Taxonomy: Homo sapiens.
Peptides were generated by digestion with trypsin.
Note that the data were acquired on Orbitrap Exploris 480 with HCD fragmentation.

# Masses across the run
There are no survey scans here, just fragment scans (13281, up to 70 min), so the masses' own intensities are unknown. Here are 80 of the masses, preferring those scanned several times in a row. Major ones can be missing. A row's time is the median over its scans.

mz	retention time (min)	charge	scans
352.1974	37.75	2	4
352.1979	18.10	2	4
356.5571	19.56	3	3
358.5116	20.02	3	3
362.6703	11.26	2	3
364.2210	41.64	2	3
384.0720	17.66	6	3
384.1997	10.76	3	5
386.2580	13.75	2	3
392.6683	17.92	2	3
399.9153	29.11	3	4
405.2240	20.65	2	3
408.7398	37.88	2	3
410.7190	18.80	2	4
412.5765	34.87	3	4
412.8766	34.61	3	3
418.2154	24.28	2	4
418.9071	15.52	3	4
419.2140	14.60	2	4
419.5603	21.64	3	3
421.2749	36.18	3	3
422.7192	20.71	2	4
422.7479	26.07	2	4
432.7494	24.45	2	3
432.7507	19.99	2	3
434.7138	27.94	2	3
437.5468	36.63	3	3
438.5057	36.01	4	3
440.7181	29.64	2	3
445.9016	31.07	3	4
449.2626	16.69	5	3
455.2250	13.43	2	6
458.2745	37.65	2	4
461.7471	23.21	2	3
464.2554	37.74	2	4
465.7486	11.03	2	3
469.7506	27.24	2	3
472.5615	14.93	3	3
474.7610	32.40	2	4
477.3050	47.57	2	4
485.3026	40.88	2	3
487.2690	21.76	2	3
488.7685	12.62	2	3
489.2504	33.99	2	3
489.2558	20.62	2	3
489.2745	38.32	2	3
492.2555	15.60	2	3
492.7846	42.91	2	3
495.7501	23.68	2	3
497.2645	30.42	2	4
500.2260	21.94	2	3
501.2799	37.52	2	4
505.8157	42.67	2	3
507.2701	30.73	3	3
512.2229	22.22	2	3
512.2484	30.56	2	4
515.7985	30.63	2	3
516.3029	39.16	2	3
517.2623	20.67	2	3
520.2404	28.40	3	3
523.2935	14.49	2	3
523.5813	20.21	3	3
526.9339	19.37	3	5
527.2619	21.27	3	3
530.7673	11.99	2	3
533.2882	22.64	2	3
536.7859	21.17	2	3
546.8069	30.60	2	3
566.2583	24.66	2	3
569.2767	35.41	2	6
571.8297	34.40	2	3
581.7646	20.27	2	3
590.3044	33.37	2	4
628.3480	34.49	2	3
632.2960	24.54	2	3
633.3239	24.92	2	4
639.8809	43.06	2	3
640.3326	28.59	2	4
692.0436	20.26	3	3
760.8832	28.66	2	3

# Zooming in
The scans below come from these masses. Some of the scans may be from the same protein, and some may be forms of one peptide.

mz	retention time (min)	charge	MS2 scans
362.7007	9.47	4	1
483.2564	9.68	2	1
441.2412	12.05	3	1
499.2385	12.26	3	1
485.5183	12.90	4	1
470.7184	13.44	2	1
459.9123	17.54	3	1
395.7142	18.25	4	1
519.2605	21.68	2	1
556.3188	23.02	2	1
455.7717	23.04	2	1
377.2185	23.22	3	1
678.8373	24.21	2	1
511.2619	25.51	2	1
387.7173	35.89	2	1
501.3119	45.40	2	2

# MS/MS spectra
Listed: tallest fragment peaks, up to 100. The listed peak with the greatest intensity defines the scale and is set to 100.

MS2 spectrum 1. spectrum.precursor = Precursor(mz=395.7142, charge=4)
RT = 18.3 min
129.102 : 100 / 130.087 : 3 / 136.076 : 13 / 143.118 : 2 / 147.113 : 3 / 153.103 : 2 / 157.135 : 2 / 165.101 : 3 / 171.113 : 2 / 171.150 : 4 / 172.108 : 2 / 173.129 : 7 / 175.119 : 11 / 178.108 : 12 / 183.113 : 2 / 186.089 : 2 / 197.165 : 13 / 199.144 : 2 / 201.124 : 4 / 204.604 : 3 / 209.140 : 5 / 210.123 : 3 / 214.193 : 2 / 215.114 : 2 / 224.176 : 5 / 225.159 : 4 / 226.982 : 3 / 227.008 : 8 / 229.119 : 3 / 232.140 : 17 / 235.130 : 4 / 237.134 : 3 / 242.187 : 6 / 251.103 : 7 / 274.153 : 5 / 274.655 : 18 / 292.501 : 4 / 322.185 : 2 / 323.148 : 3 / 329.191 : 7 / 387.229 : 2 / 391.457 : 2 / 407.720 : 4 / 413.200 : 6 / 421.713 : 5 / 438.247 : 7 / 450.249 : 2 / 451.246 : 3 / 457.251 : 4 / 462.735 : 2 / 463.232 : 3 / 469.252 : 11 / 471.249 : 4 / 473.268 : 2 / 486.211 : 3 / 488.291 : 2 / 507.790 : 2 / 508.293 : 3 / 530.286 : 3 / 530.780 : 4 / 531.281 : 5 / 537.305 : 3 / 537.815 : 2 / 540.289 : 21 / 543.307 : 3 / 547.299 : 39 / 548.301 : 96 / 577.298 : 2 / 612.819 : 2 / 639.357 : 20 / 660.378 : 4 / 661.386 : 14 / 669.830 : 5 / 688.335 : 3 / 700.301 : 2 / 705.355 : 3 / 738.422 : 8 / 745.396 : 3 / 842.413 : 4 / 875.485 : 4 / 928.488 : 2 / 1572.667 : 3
Call: KLDYGQHVVAGT(-18.01)PGR
Estimated probability: 0.90
Matched peaks:
136.076,imm Y
165.101,y_3++
175.119,y_1
214.193,a_2
215.114,y_2-NH3
224.176,b_2-H2O
225.159,b_2-NH3
232.140,y_2
235.130,y_5++
242.187,b_2
292.501,y_9+++
323.148,int(GQH)
329.191,y_3
391.457,precursor-NH3++++
413.200,b_7-NH3++
421.713,b_7++
438.247,y_9++
451.246,y_5-H2O
462.735,b_8-NH3++
469.252,y_5
471.249,b_8++
486.211,int(YGQH)
530.780,y_11++
540.289,y_6
547.299,b_10-H2O++
577.298,b_5
639.357,y_7
669.830,y_13++
688.335,b_6-NH3
705.355,b_6
738.422,y_8
842.413,b_7
875.485,y_9

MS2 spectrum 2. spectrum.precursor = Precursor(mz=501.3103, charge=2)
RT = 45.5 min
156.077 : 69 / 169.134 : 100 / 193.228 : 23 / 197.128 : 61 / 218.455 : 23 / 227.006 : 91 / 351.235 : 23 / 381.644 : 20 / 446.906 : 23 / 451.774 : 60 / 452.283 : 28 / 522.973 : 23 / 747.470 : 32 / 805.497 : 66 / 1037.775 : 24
Call: VPLIFREK
Estimated probability: 0.90
Matched peaks:
169.134,a_2
197.128,b_2
451.774,y_7++
805.497,y_6

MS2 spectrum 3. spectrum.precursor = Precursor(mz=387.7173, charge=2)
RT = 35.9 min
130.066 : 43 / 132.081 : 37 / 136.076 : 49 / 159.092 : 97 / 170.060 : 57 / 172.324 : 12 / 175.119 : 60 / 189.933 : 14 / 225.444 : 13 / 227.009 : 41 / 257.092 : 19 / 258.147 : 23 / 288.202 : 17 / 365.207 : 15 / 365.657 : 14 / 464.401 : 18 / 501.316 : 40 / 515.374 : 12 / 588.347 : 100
Call: unassigned

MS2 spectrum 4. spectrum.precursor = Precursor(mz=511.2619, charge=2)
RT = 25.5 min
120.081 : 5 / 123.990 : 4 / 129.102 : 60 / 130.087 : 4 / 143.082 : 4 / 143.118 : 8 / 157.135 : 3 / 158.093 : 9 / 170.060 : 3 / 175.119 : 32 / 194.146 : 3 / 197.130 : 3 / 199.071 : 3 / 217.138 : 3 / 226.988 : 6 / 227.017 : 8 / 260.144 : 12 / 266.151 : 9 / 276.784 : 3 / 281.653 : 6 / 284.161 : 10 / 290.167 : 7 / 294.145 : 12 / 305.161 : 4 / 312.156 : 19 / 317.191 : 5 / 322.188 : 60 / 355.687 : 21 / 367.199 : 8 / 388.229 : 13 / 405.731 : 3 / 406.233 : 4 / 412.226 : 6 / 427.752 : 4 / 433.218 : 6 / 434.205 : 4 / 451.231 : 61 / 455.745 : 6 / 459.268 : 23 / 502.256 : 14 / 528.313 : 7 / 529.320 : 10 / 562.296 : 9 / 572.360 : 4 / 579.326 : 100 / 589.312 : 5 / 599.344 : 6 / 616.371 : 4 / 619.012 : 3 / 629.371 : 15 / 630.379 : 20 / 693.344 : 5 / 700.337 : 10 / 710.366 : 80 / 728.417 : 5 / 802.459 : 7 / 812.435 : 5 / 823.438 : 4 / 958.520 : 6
Call: (-18.01)-ESIMKEFR
Estimated probability: 0.90
Matched peaks:
120.081,imm F
158.093,y_1-NH3
175.119,y_1
199.071,b_2
260.144,int(MK)
281.653,y_4-NH3++
284.161,a_3
290.167,y_4++
294.145,b_3-H2O
305.161,y_2-NH3
312.156,b_3
322.188,y_2
355.687,y_5++
412.226,y_6++
433.218,y_3-H2O
434.205,y_3-NH3
451.231,y_3
455.745,y_7++
502.256,precursor-H2O++
562.296,y_4-NH3
579.326,y_4
693.344,y_5-NH3
700.337,b_6
710.366,y_5

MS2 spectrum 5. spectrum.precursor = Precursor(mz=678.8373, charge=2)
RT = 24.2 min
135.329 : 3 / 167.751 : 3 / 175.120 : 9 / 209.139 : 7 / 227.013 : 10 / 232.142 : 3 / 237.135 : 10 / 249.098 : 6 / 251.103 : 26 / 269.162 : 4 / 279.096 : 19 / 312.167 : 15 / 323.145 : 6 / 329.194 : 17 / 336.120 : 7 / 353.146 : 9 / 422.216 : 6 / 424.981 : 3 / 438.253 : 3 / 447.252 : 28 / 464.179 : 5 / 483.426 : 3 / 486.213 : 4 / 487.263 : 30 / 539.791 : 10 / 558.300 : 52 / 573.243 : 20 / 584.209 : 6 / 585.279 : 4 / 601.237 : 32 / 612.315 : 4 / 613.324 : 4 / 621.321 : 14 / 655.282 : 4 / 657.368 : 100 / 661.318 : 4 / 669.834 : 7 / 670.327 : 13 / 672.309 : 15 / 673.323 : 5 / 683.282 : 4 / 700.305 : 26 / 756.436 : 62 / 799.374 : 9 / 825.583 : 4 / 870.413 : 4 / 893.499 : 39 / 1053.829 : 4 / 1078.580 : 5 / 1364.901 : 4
Compared with scan 1, the neutral mass is about 223.17 Da lighter. The peaks in common include that scan's y_1, y_2 and y_3.
Call: DYGQHVVAGTPGR
Estimated probability: 0.99
Matched peaks:
175.120,y_1
209.139,int(HV-CO)
232.142,y_2
237.135,int(HV)
251.103,a_2
279.096,b_2
312.167,y_3-NH3
323.145,int(GQH)
329.194,y_3
336.120,b_3
422.216,int(GQHV)
447.252,y_9++
464.179,b_4
486.213,int(YGQH)
487.263,y_5
539.791,y_11++
558.300,y_6
573.243,a_5
584.209,b_5-NH3
601.237,b_5
612.315,y_12-H2O++
621.321,y_12++
657.368,y_7
669.834,precursor-H2O++
670.327,precursor-NH3++
672.309,a_6
683.282,b_6-NH3
700.305,b_6
756.436,y_8
799.374,b_7
870.413,b_8
893.499,y_9
1078.580,y_11

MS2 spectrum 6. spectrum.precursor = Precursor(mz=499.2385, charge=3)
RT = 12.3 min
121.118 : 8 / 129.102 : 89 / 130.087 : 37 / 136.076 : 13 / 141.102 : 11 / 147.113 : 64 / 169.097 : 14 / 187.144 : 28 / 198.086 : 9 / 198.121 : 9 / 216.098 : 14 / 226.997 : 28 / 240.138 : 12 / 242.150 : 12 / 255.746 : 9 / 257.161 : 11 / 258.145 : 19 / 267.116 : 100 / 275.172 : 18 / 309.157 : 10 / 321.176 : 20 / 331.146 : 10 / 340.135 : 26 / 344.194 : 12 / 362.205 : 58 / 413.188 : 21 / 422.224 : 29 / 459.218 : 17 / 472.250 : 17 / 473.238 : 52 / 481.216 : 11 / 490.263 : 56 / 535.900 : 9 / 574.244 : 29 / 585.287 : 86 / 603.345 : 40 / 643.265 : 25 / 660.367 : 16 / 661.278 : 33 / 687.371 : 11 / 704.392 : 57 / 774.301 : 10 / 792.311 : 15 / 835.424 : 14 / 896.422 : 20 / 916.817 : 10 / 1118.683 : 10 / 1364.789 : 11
Call: (+57.02)-KGTDDSMTLQSQK
Estimated probability: 0.65
Other candidates: K(+57.02)GTDDSMTLQSQK (0.10); none of these (0.25)
Matched peaks under the best match:
129.102,y_1-H2O
130.087,y_1-NH3
147.113,y_1
198.086,int(QS-H2O)
216.098,int(QS)
242.150,int(LQ)
257.161,y_2-H2O
258.145,y_2-NH3
275.172,y_2
331.146,b_6++
344.194,b_3
362.205,y_3
459.218,b_4
472.250,y_4-H2O
473.238,y_4-NH3
490.263,y_4
574.244,b_5
603.345,y_5
643.265,b_6-H2O
661.278,b_6
687.371,y_6-NH3
704.392,y_6
774.301,b_7-H2O
792.311,b_7
835.424,y_7

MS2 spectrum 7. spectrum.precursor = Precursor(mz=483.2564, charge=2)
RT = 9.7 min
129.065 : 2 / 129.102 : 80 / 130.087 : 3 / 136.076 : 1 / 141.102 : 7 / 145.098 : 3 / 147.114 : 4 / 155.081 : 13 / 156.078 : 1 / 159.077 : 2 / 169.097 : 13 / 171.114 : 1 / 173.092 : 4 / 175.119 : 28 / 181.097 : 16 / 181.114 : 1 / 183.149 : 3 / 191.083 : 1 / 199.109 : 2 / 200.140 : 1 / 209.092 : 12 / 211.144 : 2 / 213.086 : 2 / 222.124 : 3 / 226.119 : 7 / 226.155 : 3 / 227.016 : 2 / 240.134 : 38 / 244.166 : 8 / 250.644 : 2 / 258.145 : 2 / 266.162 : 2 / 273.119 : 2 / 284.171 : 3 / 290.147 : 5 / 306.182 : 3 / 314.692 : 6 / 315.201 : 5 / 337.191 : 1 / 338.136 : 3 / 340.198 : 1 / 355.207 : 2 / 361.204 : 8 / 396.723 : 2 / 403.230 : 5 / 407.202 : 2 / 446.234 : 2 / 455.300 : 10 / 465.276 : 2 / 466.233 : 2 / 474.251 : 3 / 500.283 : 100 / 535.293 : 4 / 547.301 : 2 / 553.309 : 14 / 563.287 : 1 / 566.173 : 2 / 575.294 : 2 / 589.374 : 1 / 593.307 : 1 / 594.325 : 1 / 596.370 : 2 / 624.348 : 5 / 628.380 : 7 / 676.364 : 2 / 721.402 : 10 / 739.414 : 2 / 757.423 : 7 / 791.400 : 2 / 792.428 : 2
Call: (-18.01)-EPEKPIDR
Estimated probability: 0.70
Other candidates: none of these (0.30)
Matched peaks:
175.119,y_1
181.097,a_2
183.149,int(PI-CO)
191.083,b_2-H2O
209.092,b_2
211.144,int(PI)
226.155,int(KP)
240.134,int(EK-H2O)
250.644,y_4++
258.145,int(EK)
273.119,y_2-NH3
290.147,y_2
306.182,y_5-NH3++
314.692,y_5++
338.136,b_3
403.230,y_3
466.233,b_4
474.251,precursor-H2O++
500.283,y_4
535.293,a_5
563.287,b_5
628.380,y_5
676.364,b_6
739.414,y_6-H2O
757.423,y_6
791.400,b_7

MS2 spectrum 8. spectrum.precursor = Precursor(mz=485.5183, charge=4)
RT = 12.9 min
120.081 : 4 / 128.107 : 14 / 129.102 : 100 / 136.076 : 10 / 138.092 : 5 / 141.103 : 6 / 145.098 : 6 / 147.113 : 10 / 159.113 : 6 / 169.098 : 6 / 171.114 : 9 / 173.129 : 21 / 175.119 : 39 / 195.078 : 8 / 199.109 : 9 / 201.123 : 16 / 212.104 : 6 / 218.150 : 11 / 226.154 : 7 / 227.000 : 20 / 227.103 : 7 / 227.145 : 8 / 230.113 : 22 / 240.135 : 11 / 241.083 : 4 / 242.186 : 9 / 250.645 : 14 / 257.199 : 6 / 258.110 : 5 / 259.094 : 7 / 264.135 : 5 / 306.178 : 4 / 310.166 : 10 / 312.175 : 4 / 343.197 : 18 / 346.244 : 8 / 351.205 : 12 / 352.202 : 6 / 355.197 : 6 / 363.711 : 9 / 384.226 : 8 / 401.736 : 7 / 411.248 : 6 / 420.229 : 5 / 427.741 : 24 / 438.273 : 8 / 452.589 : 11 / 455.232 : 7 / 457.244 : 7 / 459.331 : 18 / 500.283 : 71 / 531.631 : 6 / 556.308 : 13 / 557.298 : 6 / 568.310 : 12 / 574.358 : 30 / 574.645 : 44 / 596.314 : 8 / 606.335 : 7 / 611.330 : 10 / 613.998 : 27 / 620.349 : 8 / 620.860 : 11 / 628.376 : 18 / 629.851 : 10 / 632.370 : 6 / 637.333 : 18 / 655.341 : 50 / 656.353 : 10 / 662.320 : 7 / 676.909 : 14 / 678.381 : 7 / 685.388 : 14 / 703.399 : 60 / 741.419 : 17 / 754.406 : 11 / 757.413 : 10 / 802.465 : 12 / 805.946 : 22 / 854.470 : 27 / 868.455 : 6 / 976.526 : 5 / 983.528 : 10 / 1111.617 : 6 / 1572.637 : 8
Call: VTQEEIKKEPEKPIDR
Estimated probability: 0.99
Matched peaks:
173.129,a_2
175.119,y_1
201.123,b_2
250.645,y_4++
306.178,y_5-NH3++
355.197,int(KEP)
427.741,y_7++
500.283,y_4
556.308,y_9++
613.998,y_15+++
620.349,y_10++
628.376,y_5
656.353,b_11++
676.909,y_11++
741.419,y_12++
757.413,y_6
805.946,y_13++
854.470,y_7
983.528,y_8
1111.617,y_9
Probably mixed in: TPKGPSSVEDIKAK (3+, m/z 486.27): y_1 147.113, b_2 199.109, y_2 218.150, y_3 346.244, b_4 384.226, y_4 459.331, b_6 568.310, y_5 574.358, b_7 655.341, y_6 703.399, b_8 754.406, y_7 802.465, y_9 976.526

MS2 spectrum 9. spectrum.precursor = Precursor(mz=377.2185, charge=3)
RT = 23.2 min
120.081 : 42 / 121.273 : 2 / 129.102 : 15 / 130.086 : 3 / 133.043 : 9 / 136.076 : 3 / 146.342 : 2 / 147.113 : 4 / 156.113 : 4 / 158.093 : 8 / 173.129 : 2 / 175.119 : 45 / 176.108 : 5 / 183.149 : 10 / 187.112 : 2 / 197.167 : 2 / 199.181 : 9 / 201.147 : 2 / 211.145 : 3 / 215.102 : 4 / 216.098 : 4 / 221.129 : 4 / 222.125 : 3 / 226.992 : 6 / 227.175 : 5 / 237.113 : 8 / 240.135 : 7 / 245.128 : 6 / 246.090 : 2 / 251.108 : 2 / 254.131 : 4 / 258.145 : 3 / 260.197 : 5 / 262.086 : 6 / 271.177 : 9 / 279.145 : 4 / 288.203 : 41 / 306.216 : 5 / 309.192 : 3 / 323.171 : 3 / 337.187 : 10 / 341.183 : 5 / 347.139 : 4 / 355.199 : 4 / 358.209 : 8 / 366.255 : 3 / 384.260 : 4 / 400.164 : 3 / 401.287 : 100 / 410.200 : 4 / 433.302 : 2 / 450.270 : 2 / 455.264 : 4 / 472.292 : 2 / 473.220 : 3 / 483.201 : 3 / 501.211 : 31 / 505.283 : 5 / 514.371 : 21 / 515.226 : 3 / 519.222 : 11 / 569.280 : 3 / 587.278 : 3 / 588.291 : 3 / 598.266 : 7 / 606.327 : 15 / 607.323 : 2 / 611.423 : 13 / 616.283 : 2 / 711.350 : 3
Call: EKTC(+57.02)PLLLR
Estimated probability: 0.99
Matched peaks:
133.043,imm C(cam)
158.093,y_1-NH3
175.119,y_1
183.149,int(PL-CO)
199.181,int(LL-CO)
201.147,y_3++
211.145,int(PL)
227.175,int(LL)
240.135,b_2-H2O
251.108,b_4-H2O++
258.145,b_2
262.086,int(TC(+57.02))
271.177,y_2-NH3
288.203,y_2
306.216,y_5++
341.183,b_3-H2O
384.260,y_3-NH3
401.287,y_3
501.211,b_4-H2O
514.371,y_4
519.222,b_4
598.266,b_5-H2O
611.423,y_5
711.350,b_6-H2O

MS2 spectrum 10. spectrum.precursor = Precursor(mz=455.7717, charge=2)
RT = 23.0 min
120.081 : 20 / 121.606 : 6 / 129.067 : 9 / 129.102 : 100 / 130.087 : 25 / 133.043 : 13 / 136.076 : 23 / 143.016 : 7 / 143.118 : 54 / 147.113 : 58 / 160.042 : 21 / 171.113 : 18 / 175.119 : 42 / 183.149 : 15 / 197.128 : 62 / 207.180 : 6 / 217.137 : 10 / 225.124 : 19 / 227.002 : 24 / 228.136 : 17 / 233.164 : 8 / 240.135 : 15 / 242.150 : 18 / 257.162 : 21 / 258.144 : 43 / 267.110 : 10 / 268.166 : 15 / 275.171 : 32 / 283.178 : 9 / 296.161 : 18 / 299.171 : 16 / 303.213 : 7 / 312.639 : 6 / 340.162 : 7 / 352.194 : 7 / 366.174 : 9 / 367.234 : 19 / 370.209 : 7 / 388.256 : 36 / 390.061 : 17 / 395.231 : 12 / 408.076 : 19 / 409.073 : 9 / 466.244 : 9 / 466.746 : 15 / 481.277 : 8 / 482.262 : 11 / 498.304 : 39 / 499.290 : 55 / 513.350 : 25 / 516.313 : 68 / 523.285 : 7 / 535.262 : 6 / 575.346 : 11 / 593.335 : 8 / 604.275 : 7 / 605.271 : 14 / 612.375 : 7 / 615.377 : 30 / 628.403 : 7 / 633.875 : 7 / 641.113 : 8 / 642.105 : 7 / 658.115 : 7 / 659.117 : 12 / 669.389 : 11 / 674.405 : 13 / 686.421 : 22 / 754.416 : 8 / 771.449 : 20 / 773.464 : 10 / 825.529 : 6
Call: (-18.01)-ELAVQIQK
Estimated probability: 0.75
Other candidates: none of these (0.25)
Matched peaks:
129.102,y_1-H2O
130.087,y_1-NH3
147.113,y_1
197.128,a_2
225.124,b_2
257.162,y_2-H2O
258.144,y_2-NH3
268.166,a_3
275.171,y_2
296.161,b_3
299.171,int(AVQ)
367.234,a_4
370.209,int(QIQ)
388.256,y_3
395.231,b_4
498.304,y_4-H2O
499.290,y_4-NH3
516.313,y_4
523.285,b_5
615.377,y_5
669.389,y_6-NH3
686.421,y_6

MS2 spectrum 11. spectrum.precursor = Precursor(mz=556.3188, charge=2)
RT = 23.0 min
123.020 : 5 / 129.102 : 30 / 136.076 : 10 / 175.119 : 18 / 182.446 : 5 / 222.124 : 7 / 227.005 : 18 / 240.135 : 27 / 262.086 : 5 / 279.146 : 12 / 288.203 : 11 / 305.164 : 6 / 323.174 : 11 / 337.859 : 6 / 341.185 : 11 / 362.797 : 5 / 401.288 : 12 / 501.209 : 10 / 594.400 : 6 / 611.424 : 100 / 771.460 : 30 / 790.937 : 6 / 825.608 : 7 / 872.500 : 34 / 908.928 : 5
Against scan 9, the neutral mass is about 18.01 Da lighter. The peaks in common include scan 9's y_1, y_2, y_3 and y_5. Shifted by that mass: scan 9's b_2 to 240.135, b_4 to 501.209.
Call: (-18.01)-EKTC(+57.02)PLLLR
Estimated probability: 0.75
Other candidates: none of these (0.25)
Matched peaks:
175.119,y_1
222.124,b_2-H2O
240.135,b_2
262.086,int(TC(+57.02))
288.203,y_2
323.174,b_3-H2O
341.185,b_3
401.288,y_3
501.209,b_4
594.400,y_5-NH3
611.424,y_5
771.460,y_6
872.500,y_7

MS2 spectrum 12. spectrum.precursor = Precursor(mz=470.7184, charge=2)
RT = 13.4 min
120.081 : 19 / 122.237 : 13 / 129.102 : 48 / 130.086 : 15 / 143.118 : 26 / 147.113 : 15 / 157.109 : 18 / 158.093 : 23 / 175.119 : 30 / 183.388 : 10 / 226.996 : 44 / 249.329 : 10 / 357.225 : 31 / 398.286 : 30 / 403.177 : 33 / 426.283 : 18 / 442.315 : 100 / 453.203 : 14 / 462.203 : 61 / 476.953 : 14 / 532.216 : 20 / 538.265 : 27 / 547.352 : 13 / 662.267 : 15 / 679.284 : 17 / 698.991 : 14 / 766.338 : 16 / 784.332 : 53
Call: RMDEFSR
Estimated probability: 0.98
Matched peaks:
120.081,imm F
157.109,y_1-H2O
158.093,y_1-NH3
175.119,y_1
403.177,b_3
462.203,precursor-NH3++
532.216,b_4
538.265,y_4
662.267,b_5-NH3
679.284,b_5
784.332,y_6

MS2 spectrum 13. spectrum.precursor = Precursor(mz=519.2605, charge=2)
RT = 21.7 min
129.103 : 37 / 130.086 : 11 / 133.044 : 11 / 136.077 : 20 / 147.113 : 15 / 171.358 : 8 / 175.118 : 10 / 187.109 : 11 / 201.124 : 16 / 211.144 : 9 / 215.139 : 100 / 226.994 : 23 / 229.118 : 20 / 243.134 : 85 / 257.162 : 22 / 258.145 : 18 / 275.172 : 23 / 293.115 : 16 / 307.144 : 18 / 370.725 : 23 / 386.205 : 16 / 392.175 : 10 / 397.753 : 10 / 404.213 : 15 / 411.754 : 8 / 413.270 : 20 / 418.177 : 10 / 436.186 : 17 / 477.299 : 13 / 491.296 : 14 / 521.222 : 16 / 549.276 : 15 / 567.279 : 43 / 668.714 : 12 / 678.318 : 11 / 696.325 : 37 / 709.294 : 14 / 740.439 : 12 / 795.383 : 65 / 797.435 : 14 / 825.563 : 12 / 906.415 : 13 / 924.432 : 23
Call: LEVEYEQK
Estimated probability: 0.99
Matched peaks:
129.103,y_1-H2O
130.086,y_1-NH3
136.077,imm Y
147.113,y_1
201.124,int(EV-CO)
215.139,a_2
229.118,int(EV)
243.134,b_2
257.162,y_2-H2O
258.145,y_2-NH3
275.172,y_2
293.115,int(EY)
386.205,y_3-H2O
404.213,y_3
521.222,int(EVEY)
567.279,y_4
696.325,y_5
795.383,y_6
906.415,y_7-H2O
924.432,y_7

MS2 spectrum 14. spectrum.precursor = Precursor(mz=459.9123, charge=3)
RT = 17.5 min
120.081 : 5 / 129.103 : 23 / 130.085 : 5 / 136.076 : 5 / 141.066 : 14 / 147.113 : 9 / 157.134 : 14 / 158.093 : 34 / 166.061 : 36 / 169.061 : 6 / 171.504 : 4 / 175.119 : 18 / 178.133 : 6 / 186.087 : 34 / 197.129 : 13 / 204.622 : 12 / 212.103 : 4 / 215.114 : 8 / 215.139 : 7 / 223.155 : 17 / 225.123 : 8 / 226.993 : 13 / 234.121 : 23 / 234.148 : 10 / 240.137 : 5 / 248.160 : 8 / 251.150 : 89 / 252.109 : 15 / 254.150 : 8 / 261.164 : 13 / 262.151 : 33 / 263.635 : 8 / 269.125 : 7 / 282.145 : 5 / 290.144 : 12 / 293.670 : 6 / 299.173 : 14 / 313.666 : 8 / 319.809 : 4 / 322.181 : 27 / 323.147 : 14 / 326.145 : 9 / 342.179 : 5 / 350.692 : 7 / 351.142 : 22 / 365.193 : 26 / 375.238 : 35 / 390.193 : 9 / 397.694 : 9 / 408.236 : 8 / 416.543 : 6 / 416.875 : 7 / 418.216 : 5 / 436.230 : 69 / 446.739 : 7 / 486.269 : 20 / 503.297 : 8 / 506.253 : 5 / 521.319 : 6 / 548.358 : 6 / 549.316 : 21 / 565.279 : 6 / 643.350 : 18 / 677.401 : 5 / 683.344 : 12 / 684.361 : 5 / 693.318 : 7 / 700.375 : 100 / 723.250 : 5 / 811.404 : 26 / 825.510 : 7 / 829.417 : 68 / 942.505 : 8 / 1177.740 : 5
Call: LHNAIEGGT(-18.01)QLSR
Estimated probability: 0.90
Matched peaks:
141.066,int(GT(-18.01))
158.093,y_1-NH3
175.119,y_1
186.087,int(NA)
212.103,int(T(-18.01)Q)
223.155,a_2
251.150,b_2
252.109,int(HN)
262.151,y_2
269.125,int(GT(-18.01)Q)
293.670,y_5++
299.173,int(NAI)
313.666,y_6-NH3++
322.181,y_6++
323.147,int(HNA)
326.145,int(GGT(-18.01)Q)
342.179,y_7-NH3++
350.692,y_7++
365.193,b_3
375.238,y_3
408.236,a_4
418.216,b_4-H2O
436.230,b_4
486.269,y_4-NH3
503.297,y_4
521.319,a_5
549.316,b_5
643.350,y_6
683.344,y_7-NH3
700.375,y_7
811.404,y_8-H2O
829.417,y_8
942.505,y_9

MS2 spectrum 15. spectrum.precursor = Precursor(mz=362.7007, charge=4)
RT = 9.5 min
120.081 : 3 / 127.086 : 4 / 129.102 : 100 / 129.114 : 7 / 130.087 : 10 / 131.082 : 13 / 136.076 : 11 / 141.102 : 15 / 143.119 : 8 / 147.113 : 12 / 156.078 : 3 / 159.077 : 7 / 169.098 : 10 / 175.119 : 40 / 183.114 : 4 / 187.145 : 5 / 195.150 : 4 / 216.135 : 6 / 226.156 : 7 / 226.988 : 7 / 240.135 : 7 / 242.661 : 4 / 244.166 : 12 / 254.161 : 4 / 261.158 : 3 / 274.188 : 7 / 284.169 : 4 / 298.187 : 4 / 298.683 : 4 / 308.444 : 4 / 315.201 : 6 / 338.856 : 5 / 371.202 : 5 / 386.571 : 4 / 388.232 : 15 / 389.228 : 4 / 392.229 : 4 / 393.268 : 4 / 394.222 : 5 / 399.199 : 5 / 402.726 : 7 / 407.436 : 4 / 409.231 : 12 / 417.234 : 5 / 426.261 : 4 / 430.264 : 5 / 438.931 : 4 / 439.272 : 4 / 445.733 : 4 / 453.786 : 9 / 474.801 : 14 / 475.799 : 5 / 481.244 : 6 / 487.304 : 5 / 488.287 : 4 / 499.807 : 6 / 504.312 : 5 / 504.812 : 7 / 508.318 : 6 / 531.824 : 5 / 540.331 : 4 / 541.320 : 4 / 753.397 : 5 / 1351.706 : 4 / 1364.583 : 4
Call: SKLTQHHEVNVR
Estimated probability: 0.99
Matched peaks:
129.114,imm R
175.119,y_1
216.135,b_2
274.188,y_2
371.202,y_3-NH3
388.232,y_3
430.264,b_4
445.733,y_7++
481.244,b_8++
487.304,y_4
753.397,y_6

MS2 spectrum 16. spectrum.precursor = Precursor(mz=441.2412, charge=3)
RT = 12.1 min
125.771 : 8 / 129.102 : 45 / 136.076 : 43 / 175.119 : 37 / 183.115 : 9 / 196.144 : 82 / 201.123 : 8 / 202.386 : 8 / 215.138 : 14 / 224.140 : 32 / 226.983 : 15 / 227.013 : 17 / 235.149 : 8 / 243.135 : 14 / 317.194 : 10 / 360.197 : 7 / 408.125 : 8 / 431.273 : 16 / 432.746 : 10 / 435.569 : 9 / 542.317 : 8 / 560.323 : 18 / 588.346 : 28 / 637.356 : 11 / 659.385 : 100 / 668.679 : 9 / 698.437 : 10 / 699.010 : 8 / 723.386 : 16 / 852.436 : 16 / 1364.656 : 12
Call: KLEVEYEQKR
Estimated probability: 0.99
Matched peaks:
136.076,imm Y
175.119,y_1
431.273,y_3
435.569,precursor-NH3+++
542.317,y_4-H2O
560.323,y_4
723.386,y_5
852.436,y_6

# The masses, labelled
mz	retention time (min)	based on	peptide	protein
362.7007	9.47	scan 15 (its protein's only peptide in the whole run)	SKLTQHHEVNVR	H1-6 (rests on one peptide)
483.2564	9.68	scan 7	(-18.01)-EPEKPIDR (uncertain)	SAP18, if the peptide is right
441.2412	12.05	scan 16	KLEVEYEQKR	WBP11
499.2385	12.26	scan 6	(+57.02)-KGTDDSMTLQSQK (uncertain)	SAP18, if the peptide is right
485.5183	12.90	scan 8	VTQEEIKKEPEKPIDR	SAP18
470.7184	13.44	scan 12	RMDEFSR	SAP18
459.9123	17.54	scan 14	LHNAIEGGT(-18.01)QLSR	DKC1
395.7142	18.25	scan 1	KLDYGQHVVAGT(-18.01)PGR	EIF4A3
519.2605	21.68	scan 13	LEVEYEQK	WBP11
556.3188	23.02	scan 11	(-18.01)-EKTC(+57.02)PLLLR (uncertain)	SAP18, if the peptide is right
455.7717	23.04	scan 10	(-18.01)-ELAVQIQK (uncertain)	EIF4A3, if the peptide is right
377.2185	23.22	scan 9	EKTC(+57.02)PLLLR	SAP18
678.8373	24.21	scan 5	DYGQHVVAGTPGR	EIF4A3
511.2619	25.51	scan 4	(-18.01)-ESIMKEFR	EIF4A3
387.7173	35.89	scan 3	unlabelled	-
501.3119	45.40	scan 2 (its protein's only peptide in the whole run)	VPLIFREK	KDM2B (rests on one peptide)

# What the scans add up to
- Scans 1, 4 and 5: 3 peptides of Eukaryotic initiation factor 4A-III (EIF4A3, P38919). These scans cover residues 152-166 and 317-324 of its 411 residues. Scan 10 may belong here too.
- Scans 8, 9 and 12: 3 peptides of Histone deacetylase complex subunit SAP18 (SAP18, O00422). These scans cover residues 7-31 and 42-48 of its 153 residues. Scans 6, 7 and 11 may belong here too.
- Scans 13 and 16: 2 peptides of WW domain-binding protein 11 (WBP11, Q9Y2W2). These scans cover residues 109-118 of its 641 residues.